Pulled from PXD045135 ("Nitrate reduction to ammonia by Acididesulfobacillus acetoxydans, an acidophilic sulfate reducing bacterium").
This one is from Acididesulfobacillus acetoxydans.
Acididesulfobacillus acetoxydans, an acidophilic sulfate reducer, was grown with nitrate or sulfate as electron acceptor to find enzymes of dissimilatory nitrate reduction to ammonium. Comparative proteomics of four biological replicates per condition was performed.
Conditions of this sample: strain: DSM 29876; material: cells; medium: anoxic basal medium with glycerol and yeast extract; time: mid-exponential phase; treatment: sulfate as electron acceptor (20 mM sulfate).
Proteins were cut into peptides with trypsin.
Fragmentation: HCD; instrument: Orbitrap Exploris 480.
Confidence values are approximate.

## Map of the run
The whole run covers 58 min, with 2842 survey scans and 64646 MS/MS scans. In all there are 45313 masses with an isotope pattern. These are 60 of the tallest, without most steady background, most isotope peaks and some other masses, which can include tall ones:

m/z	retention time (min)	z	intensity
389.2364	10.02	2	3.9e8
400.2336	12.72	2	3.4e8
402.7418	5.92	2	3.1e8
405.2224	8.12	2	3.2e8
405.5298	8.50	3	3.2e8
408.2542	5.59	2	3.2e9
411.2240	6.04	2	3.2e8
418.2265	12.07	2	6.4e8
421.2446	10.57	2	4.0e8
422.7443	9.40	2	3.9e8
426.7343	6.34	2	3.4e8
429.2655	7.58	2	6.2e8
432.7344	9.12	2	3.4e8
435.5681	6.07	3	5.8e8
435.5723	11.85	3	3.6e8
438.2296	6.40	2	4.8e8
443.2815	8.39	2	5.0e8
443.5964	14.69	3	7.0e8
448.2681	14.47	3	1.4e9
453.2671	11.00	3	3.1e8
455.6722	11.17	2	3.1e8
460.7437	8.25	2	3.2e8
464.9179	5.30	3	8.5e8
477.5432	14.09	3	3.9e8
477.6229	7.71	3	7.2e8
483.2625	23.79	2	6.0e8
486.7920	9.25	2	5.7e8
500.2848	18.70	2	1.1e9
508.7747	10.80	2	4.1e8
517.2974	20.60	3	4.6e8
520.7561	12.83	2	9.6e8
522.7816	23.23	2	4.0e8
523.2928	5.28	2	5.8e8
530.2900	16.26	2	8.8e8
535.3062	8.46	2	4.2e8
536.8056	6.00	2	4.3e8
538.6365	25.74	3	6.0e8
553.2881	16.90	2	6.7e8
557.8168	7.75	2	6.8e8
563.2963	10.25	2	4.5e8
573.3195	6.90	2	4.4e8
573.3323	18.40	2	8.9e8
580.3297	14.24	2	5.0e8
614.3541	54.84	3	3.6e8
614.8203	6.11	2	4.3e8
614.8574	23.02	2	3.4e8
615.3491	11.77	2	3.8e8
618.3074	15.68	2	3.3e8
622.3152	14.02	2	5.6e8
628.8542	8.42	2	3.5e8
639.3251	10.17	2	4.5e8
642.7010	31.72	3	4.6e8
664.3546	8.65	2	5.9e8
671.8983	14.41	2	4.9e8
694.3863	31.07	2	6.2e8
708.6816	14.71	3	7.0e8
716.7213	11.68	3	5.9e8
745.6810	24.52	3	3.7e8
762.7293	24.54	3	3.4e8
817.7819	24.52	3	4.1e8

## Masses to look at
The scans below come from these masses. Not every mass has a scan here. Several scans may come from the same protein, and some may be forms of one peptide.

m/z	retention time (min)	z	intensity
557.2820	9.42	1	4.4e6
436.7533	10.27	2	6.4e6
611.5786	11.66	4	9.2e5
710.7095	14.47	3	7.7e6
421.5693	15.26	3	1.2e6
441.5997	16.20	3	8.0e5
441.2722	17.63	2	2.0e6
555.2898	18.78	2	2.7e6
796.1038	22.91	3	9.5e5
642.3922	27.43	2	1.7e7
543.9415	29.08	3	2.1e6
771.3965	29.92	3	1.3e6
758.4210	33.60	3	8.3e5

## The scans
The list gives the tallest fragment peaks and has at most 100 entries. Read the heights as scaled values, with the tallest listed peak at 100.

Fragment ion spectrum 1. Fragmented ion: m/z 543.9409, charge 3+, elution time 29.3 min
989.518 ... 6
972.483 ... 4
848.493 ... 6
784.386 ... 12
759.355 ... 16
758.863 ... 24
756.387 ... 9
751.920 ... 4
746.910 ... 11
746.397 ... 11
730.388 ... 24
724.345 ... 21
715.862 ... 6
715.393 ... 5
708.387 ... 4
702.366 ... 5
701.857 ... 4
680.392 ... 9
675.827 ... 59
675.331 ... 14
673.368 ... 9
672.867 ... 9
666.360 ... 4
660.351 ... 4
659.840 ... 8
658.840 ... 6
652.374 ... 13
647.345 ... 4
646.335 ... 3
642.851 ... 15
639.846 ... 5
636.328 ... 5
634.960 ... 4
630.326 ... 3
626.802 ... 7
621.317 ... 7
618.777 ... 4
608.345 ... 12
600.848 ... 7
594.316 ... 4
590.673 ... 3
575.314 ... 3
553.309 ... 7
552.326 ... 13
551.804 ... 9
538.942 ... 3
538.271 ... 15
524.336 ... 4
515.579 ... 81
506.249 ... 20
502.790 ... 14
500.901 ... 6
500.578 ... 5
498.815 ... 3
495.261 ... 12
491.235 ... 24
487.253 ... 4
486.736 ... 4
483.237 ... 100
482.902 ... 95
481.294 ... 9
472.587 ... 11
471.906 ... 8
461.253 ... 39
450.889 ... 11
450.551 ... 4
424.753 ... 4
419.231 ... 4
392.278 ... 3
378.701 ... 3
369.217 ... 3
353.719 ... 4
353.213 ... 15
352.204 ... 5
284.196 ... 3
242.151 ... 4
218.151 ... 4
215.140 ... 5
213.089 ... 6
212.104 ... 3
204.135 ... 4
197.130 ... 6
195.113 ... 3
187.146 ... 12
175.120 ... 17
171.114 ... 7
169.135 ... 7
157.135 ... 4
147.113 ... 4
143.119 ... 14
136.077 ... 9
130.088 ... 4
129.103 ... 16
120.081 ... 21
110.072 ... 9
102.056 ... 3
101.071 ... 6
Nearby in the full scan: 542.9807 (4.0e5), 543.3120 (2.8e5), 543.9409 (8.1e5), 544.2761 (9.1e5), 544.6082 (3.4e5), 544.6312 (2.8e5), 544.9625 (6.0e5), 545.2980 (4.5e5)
Likeliest peptide: unknown

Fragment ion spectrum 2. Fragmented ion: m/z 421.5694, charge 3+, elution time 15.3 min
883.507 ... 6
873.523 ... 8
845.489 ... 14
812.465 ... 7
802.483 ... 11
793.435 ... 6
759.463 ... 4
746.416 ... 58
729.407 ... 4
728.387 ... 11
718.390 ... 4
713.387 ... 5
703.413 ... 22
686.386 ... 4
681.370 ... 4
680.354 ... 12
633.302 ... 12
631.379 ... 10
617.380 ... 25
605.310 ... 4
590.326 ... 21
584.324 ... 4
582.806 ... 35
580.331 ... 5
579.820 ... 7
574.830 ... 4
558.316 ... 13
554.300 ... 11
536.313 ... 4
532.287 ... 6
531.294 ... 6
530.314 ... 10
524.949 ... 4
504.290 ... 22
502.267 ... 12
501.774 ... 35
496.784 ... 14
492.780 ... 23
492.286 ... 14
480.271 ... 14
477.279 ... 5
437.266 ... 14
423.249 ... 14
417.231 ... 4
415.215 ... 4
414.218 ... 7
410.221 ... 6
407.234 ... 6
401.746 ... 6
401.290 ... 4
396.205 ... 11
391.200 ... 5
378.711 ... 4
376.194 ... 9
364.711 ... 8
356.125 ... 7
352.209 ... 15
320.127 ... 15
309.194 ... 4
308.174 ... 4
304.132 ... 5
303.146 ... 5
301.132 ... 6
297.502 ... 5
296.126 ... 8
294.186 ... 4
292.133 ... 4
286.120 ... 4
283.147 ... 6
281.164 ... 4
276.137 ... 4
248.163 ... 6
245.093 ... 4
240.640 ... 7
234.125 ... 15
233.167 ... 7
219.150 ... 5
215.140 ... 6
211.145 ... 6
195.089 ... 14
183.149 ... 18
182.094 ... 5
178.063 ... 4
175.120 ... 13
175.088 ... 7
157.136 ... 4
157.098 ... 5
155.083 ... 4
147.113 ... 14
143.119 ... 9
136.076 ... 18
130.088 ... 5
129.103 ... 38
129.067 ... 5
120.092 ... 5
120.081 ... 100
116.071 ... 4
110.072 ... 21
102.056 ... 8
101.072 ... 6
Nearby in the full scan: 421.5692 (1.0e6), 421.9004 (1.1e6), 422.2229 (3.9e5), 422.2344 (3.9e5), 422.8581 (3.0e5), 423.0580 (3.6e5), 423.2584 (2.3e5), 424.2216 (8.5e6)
Likeliest peptide: NFQAVIGRETK [almost certain]
Source protein: Tryptophan synthase beta chain (trpB, A0A8S0VXM0)
Fragment matches:
101.072 Imm-Q
102.056 Imm-E
116.071 y2-NH3++
120.081 Imm-F
129.103 y1-H2O
130.088 y1-NH3
147.113 y1
234.125 a2
245.093 b2-NH3
248.163 y2
352.209 y6++
401.746 y7++
437.266 y8++
492.286 y9-H2O++
492.780 y9-NH3++
574.830 y10++
590.326 y5
686.386 y6-NH3
703.413 y6
802.483 y7
873.523 y8
Probable second peptide in the scan: VGDFVEIKNSR/3 at m/z 421.90, with b2 157.098, y1 175.120, y3 376.194, y4 504.290, y5 617.380, y6 746.416, y7 845.489

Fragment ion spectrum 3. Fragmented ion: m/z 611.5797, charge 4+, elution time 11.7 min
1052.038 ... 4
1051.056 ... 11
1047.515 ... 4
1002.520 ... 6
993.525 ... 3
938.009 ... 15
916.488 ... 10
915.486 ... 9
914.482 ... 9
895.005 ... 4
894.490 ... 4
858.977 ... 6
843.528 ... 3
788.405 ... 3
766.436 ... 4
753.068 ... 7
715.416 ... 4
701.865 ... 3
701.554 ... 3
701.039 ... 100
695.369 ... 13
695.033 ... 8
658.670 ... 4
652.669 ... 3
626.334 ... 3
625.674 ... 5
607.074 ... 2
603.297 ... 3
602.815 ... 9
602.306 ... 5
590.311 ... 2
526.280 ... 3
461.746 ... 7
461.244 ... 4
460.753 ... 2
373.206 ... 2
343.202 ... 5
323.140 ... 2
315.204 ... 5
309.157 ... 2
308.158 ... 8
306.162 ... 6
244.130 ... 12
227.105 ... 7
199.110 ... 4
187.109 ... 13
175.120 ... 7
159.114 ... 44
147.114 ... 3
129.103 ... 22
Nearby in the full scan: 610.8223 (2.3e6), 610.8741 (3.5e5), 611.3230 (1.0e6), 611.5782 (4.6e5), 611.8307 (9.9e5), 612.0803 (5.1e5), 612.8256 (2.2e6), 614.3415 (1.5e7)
Likeliest peptide: SVGVPESAGEKESLTEKGGLRGQK [highly likely]
Source protein: Tryptophan synthase beta chain (trpB, A0A8S0VXM0)
Fragment matches:
129.103 y1-H2O
147.114 y1
159.114 a2
187.109 b2
199.110 internal-PE-CO
227.105 internal-PE
244.130 b3
315.204 a4
343.202 b4
607.074 prec-H2O++++
625.674 y18+++
652.669 b20+++
701.039 y20+++
715.416 y7
753.068 y22+++
843.528 y8
858.977 y16++
894.490 y17++
938.009 y18++
993.525 y19-H2O++
1002.520 y19++
1051.056 y20++

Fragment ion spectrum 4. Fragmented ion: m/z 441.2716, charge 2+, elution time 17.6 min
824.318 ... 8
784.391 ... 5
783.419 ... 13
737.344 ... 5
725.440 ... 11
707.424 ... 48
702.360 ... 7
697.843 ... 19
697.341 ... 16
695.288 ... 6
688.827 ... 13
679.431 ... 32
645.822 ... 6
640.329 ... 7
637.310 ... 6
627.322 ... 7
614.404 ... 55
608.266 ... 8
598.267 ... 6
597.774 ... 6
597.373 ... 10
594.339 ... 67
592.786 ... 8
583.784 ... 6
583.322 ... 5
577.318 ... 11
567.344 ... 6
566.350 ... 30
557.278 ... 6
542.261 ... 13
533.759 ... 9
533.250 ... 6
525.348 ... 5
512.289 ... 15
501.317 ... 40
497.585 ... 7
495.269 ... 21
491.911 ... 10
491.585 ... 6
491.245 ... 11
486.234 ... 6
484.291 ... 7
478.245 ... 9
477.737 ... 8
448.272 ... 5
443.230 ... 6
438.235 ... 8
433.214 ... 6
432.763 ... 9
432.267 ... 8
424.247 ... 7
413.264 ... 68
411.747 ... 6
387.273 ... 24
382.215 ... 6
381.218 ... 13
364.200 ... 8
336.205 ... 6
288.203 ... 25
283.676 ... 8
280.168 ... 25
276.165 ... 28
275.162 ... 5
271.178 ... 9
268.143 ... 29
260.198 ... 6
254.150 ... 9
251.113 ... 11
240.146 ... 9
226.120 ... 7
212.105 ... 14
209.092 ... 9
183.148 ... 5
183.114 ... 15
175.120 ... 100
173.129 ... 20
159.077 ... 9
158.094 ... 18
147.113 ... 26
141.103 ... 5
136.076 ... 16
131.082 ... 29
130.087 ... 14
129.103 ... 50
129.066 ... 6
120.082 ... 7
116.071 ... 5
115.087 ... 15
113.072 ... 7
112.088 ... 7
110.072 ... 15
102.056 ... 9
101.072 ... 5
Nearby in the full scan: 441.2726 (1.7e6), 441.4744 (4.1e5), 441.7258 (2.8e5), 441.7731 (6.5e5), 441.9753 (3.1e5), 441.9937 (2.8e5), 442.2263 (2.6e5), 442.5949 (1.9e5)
Likeliest peptide: (pyro)-QRLNVLR [almost certain]
Source protein: Tryptophan synthase beta chain (trpB, A0A8S0VXM0)
Fragment matches:
101.072 Imm-Q
112.088 Imm-R-NH3
158.094 y1-NH3
175.120 y1
240.146 a2
251.113 b2-NH3
268.143 b2
271.178 y2-NH3
288.203 y2
364.200 b3-NH3
387.273 y3
432.267 prec-H2O++
432.763 prec-NH3++
478.245 b4-NH3
484.291 y4-NH3
495.269 b4
501.317 y4
577.318 b5-NH3
594.339 b5
597.373 y5-NH3
614.404 y5
679.431 a6
707.424 b6

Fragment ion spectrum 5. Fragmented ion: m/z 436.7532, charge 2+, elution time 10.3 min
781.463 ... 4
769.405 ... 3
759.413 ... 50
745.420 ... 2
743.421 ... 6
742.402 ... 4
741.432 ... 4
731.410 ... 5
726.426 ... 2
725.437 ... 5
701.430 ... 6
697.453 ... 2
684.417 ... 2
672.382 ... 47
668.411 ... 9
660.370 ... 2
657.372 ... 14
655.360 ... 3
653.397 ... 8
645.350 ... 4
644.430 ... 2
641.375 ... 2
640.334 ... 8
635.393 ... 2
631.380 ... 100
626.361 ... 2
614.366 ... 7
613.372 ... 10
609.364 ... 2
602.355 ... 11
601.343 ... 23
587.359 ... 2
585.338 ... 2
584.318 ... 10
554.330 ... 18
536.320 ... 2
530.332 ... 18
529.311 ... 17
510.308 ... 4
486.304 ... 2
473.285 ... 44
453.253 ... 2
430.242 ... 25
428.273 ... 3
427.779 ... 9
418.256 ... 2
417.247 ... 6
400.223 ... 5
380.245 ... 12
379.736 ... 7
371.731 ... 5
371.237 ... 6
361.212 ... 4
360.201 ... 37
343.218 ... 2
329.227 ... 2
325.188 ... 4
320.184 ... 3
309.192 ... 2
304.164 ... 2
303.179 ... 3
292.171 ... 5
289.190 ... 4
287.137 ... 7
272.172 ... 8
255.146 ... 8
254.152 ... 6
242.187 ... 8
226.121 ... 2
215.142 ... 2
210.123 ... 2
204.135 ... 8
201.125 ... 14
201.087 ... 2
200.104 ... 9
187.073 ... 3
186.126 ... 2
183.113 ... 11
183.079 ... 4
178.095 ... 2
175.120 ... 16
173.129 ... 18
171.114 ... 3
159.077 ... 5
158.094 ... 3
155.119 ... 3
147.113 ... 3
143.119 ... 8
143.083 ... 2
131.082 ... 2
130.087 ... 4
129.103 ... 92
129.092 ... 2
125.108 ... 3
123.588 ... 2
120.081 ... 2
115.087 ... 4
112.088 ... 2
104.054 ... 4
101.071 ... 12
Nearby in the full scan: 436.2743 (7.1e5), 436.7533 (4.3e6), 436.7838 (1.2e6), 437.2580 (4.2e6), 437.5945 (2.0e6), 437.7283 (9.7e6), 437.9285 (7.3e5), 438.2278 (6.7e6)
Likeliest peptide: LSAQLGGAR [almost certain]
Source protein: Tryptophan synthase beta chain (trpB, A0A8S0VXM0)
Fragment matches:
101.071 Imm-Q
112.088 Imm-R-NH3
158.094 y1-NH3
173.129 a2
175.120 y1
183.113 b2-H2O
201.125 b2
254.152 b3-H2O
287.137 internal-SAQ
303.179 y3
360.201 y4
400.223 b4
473.285 y5
584.318 y6-NH3
601.343 y6
655.360 y7-NH3
672.382 y7
759.413 y8
Probable second peptide in the scan: KTVPAGVQVSAPR/3 at m/z 437.26, with y2 272.172, y4 430.242, y5 529.311, b6 554.330, b7 653.397, y6 657.372, b8 781.463

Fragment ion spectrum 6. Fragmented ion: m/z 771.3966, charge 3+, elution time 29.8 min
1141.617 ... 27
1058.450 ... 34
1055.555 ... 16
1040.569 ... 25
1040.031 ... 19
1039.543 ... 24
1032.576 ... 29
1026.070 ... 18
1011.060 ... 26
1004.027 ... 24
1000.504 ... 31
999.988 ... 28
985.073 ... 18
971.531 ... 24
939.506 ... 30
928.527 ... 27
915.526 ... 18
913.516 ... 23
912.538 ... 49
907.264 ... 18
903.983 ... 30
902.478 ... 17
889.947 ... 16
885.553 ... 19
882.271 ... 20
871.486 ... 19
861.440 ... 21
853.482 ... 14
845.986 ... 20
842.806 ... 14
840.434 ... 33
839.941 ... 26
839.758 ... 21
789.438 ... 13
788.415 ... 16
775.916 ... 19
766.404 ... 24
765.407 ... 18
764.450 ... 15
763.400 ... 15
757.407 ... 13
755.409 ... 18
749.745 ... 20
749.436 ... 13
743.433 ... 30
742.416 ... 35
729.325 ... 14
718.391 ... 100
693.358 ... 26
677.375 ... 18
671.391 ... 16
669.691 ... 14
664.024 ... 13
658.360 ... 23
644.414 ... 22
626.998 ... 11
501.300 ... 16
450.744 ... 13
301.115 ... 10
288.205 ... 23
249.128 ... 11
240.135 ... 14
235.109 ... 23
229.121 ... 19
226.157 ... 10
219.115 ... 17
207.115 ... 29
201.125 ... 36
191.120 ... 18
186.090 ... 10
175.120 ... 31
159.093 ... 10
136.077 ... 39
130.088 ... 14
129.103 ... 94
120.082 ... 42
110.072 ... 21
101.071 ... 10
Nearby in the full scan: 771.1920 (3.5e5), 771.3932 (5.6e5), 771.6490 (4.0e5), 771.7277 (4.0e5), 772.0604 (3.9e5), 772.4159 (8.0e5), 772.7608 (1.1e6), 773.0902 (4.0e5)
Likeliest peptide: AYAEAKQDPAFTEEFGRLLR [highly likely]
Source protein: Tryptophan synthase beta chain (trpB, A0A8S0VXM0)
Fragment matches:
101.071 Imm-Q
120.082 Imm-F
136.077 Imm-Y
175.120 y1
207.115 a2
235.109 b2
288.205 y2
669.691 y17+++
718.391 y12++
775.916 y13++
839.941 y14++
903.983 y15++
939.506 y16++
1004.027 y17++
1039.543 y18++

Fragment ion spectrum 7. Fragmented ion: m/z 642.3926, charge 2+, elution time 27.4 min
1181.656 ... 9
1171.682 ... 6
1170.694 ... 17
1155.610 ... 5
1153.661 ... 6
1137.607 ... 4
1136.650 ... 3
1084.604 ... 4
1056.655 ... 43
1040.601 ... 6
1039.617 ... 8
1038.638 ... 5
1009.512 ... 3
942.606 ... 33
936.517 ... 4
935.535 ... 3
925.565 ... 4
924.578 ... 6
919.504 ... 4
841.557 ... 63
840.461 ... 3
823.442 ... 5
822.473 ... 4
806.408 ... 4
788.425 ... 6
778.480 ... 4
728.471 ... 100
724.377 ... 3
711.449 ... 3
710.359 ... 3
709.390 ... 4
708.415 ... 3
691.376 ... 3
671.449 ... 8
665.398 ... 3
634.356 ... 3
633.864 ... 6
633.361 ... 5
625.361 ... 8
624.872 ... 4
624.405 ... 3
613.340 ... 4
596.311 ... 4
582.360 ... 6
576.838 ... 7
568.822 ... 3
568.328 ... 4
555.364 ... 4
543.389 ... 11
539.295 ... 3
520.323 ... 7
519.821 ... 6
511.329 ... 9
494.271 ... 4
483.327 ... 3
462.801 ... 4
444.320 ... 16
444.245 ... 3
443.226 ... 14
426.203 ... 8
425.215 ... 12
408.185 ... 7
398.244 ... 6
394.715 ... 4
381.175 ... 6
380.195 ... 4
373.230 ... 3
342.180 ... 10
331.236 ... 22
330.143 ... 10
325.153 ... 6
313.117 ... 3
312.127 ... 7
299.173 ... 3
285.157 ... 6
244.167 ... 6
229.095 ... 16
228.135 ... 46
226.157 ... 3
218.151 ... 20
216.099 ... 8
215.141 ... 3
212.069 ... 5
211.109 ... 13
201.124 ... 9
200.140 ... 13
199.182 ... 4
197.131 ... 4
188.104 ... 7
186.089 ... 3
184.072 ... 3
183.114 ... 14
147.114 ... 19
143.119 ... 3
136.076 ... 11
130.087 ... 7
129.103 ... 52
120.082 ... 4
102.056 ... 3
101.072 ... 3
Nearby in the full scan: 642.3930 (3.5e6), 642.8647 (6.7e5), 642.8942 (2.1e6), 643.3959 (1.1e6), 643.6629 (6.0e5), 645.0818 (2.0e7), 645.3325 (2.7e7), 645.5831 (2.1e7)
Likeliest peptide: INNTLGQVLLAK [almost certain]
Source protein: Tryptophan synthase beta chain (trpB, A0A8S0VXM0)
Fragment matches:
101.072 Imm-Q
129.103 y1-H2O
130.087 y1-NH3
147.114 y1
186.089 internal-GQ
188.104 internal-NT-CO
197.131 internal-TL-H2O
200.140 a2
201.124 y2-NH3
211.109 b2-NH3
215.141 internal-TL
216.099 internal-NT
218.151 y2
228.135 b2
229.095 internal-NN
285.157 internal-GQV
299.173 internal-LGQ
325.153 b3-NH3
330.143 internal-NNT
331.236 y3
342.180 b3
398.244 internal-LGQV
425.215 b4-H2O
426.203 b4-NH3
443.226 b4
444.320 y4
462.801 y9-H2O++
519.821 y10-H2O++
520.323 y10-H2O++ isotope
543.389 y5
576.838 y11-H2O++
596.311 b6-NH3
613.340 b6
671.449 y6
711.449 y7-NH3
728.471 y7
823.442 b8-NH3
840.461 b8
841.557 y8
935.535 b9-H2O
936.517 b9-NH3
942.606 y9
1038.638 y10-H2O
1039.617 y10-NH3
1056.655 y10
1153.661 y11-NH3
1170.694 y11

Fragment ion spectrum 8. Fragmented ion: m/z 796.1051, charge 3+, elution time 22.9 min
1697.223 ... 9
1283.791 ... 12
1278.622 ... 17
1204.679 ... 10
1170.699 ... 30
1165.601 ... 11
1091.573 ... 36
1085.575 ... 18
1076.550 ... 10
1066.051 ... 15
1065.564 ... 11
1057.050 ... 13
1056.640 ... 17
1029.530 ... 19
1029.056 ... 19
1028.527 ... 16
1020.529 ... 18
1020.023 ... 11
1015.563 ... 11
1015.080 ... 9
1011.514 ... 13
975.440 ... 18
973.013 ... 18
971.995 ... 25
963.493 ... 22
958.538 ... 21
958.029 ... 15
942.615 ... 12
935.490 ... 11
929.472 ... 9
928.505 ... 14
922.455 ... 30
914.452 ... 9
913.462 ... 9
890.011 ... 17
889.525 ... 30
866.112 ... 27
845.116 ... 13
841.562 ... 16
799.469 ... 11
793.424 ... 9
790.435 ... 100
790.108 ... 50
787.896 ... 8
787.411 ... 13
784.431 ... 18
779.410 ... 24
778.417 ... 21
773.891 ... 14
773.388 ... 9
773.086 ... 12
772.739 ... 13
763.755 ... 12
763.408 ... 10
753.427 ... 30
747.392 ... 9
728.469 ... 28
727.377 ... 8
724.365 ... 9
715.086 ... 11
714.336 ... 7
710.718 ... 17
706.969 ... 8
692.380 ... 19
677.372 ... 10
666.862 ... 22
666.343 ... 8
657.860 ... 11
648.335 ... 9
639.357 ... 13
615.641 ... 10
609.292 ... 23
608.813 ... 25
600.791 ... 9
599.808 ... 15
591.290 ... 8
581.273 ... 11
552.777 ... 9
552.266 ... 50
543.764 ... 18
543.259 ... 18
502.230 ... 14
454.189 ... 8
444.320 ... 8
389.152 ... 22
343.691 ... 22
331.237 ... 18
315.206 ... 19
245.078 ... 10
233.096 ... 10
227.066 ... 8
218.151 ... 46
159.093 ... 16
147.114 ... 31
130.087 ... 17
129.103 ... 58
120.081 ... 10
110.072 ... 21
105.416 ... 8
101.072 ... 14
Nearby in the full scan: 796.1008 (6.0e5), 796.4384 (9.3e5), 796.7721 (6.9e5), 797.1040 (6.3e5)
Compared with scan 7, the neutral mass is about 1102.52 Da heavier. The peaks in common include scan 7's y2, y3, y4, y7, y8, y9, y10 and y11.
Likeliest peptide: EDLNHTGAHKINNTLGQVLLAK [almost certain]
Source protein: Tryptophan synthase beta chain (trpB, A0A8S0VXM0)
Fragment matches:
101.072 Imm-Q
110.072 Imm-H
129.103 y1-H2O
130.087 y1-NH3
147.114 y1
218.151 y2
227.066 b2-H2O
245.078 b2
331.237 y3
444.320 y4
454.189 b4-H2O
543.259 b10-H2O++
543.764 b10-NH3++
552.266 b10++
599.808 b11-H2O++
608.813 b11++
714.336 b13-NH3++
728.469 y7
773.388 b14++
773.891 b14++ isotope
790.108 prec-H2O+++
790.435 prec-NH3+++
841.562 y8
889.525 y17++
913.462 b17-H2O++
922.455 b17++
942.615 y9
958.029 y18++
958.538 y18++ isotope
963.493 b18-NH3++
971.995 b18++
975.440 b9
1015.080 y19++
1020.023 b19-NH3++
1020.529 b19-NH3++ isotope
1028.527 b19++
1056.640 y10
1076.550 b20-NH3++
1170.699 y11
1283.791 y12

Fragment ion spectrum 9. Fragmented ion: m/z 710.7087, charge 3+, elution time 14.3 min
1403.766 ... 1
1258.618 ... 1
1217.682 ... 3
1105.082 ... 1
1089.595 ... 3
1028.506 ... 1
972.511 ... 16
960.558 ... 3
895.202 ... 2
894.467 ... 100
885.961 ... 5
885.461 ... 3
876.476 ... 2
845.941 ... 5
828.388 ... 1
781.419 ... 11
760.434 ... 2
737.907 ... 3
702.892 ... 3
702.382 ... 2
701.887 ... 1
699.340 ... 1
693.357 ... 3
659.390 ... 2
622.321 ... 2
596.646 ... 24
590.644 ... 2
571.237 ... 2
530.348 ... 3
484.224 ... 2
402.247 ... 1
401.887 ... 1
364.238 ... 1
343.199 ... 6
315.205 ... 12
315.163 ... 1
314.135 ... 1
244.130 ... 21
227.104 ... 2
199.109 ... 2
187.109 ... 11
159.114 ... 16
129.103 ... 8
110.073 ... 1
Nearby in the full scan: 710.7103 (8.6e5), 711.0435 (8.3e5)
Relative to scan 3, this peptide measures about 313.19 Da lighter. Shared peaks include scan 3's b2, b3 and b4. Shifted by that mass, divided by the ion's charge: scan 3's y8 to 530.348 (y5 here), y16++ to 702.382 (y13++ here), y17++ to 737.907 (y14++ here), y18++ to 781.419 (y15++ here), y19++ to 845.941 (y16++ here).
Likeliest peptide: SVGVPESAGEKESLTEKGGLR [almost certain]
Source protein: Tryptophan synthase beta chain (trpB, A0A8S0VXM0)
Fragment matches:
159.114 a2
187.109 b2
199.109 internal-PE-CO
227.104 internal-PE
244.130 b3
314.135 internal-PES
315.205 a4
343.199 b4
402.247 y4
530.348 y5
571.237 internal-PESAGE
659.390 y6
702.382 y13++
737.907 y14++
760.434 y7
781.419 y15++
845.941 y16++
885.461 y17-H2O++
885.961 y17-NH3++
894.467 y17++
960.558 y9
972.511 y19++
1089.595 y10
1217.682 y11
1403.766 y13

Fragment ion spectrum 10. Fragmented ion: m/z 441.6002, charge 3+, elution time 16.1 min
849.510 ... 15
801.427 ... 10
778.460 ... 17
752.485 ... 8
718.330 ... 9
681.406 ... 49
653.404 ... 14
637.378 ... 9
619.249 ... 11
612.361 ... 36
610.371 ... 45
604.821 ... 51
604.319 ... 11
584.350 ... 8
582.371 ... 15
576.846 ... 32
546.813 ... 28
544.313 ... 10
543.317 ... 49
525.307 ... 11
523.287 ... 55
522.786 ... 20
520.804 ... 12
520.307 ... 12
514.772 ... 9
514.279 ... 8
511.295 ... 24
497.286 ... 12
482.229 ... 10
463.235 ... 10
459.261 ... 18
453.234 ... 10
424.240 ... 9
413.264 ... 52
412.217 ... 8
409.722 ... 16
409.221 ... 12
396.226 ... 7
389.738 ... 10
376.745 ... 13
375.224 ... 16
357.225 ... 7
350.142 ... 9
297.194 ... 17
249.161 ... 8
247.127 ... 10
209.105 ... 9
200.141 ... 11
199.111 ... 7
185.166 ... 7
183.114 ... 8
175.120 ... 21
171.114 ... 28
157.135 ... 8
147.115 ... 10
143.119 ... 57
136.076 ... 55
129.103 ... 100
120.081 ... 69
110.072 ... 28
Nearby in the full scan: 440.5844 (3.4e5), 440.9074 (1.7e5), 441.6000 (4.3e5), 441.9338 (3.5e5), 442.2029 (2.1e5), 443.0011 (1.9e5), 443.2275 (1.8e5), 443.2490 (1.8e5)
Likeliest peptide: VALSRGPVPAKDL [almost certain]
Source protein: Acetolactate synthase small subunit (DEACI_2361, A0A8S0WP53)
Fragment matches:
143.119 a2
171.114 b2
247.127 y2
297.194 internal-PAK
357.225 internal-LSR
375.224 y3
412.217 internal-PAKD
511.295 y10-H2O++
520.307 y10++
520.804 y10++ isotope
525.307 y5-H2O
543.317 y5
576.846 y11++
584.350 b6
612.361 y12++
681.406 b7
778.460 y8-H2O

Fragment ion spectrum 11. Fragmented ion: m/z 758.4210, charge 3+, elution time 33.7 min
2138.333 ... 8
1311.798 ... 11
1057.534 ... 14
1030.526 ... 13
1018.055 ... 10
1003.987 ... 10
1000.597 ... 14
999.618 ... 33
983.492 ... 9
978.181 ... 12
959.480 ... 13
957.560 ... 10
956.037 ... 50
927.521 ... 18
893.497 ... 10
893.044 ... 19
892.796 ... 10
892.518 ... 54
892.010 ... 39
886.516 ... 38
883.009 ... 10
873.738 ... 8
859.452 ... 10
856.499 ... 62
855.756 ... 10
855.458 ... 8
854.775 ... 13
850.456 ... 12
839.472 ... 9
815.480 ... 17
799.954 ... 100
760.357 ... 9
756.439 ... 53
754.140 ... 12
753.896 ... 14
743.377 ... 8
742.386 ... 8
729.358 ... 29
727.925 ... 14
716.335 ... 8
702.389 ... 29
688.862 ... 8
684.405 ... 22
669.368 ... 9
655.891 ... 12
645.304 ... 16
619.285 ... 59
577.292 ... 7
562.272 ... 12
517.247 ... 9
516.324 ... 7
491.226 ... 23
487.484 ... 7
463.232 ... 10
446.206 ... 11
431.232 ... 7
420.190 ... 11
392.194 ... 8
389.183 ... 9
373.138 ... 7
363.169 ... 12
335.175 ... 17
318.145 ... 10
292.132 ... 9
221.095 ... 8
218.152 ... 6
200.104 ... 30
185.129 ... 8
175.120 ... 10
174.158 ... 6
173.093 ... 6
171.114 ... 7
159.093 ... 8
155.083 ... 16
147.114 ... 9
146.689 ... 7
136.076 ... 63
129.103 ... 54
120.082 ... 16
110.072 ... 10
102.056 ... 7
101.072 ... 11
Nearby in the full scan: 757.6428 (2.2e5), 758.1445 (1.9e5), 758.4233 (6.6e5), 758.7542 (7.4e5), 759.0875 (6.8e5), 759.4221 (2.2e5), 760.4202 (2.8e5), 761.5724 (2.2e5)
Likeliest peptide: AGAYGAALSGSGPTLLALADRAAAK [almost certain]
Source protein: Homoserine kinase (thrB, A0A8S0X5H8)
Fragment matches:
101.072 a2
129.103 y1-H2O
136.076 Imm-Y
147.114 y1
155.083 internal-GP
185.129 internal-AL
200.104 b3
218.152 y2
221.095 internal-YG
292.132 internal-GAY
335.175 a4
363.169 b4
392.194 a5
420.190 b5
463.232 a6
491.226 b6
516.324 y5
562.272 b7
655.891 y13++
684.405 y14++
702.389 y7
727.925 y15++
756.439 y16++
799.954 y17++
815.480 y8
856.499 y18++
883.009 y19-H2O++
886.516 y9
892.010 y19++
892.518 y19++ isotope
927.521 y20++
956.037 y21++
999.618 y10

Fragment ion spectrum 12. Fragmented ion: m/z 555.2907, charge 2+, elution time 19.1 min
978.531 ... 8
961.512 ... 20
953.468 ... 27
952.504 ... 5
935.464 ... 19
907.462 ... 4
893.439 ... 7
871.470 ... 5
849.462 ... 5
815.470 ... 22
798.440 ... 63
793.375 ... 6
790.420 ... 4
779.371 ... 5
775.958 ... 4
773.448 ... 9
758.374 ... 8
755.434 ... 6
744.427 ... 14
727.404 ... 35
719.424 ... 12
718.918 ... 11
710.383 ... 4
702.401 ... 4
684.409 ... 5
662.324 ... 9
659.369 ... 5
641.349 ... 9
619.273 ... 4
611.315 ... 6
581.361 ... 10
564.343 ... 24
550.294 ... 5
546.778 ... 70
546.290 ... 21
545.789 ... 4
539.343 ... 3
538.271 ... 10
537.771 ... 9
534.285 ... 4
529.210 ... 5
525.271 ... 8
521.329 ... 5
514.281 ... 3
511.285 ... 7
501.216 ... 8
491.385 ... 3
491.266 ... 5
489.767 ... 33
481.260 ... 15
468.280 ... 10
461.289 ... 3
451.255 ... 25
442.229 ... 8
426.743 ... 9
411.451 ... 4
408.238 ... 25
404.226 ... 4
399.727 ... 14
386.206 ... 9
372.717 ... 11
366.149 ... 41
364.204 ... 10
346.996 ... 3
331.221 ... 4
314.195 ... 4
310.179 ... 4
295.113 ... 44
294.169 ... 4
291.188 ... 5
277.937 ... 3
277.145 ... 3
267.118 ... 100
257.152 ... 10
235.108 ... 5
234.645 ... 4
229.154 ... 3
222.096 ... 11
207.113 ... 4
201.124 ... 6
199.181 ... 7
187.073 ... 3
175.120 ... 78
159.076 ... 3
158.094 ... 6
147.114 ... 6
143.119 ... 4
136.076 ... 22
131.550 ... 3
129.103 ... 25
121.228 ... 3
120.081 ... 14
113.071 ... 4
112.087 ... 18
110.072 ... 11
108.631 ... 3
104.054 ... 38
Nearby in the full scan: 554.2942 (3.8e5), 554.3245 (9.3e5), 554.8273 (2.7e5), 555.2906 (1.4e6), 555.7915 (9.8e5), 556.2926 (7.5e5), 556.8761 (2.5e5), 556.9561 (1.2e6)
Likeliest peptide: no reliable match

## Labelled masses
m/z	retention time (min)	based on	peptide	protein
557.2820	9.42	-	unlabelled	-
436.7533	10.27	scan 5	LSAQLGGAR	trpB
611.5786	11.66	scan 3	SVGVPESAGEKESLTEKGGLRGQK	trpB
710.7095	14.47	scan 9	SVGVPESAGEKESLTEKGGLR	trpB
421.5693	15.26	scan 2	NFQAVIGRETK	trpB
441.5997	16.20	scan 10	VALSRGPVPAKDL	Acetolactate synthase small subunit (A0A8S0WP53)
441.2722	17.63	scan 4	(pyro)-QRLNVLR	trpB
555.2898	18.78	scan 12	unlabelled	-
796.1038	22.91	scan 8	EDLNHTGAHKINNTLGQVLLAK	trpB
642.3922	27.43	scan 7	INNTLGQVLLAK	trpB
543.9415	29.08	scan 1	unlabelled	-
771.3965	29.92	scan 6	AYAEAKQDPAFTEEFGRLLR	trpB
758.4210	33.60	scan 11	AGAYGAALSGSGPTLLALADRAAAK	thrB

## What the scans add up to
- Scans 2, 3, 4, 5, 6, 7, 8 and 9: 8 peptides of Tryptophan synthase beta chain (trpB, A0A8S0VXM0). These scans cover residues 6-29, 74-93, 108-116, 122-143, 186-192 and 247-257 of its 441 residues.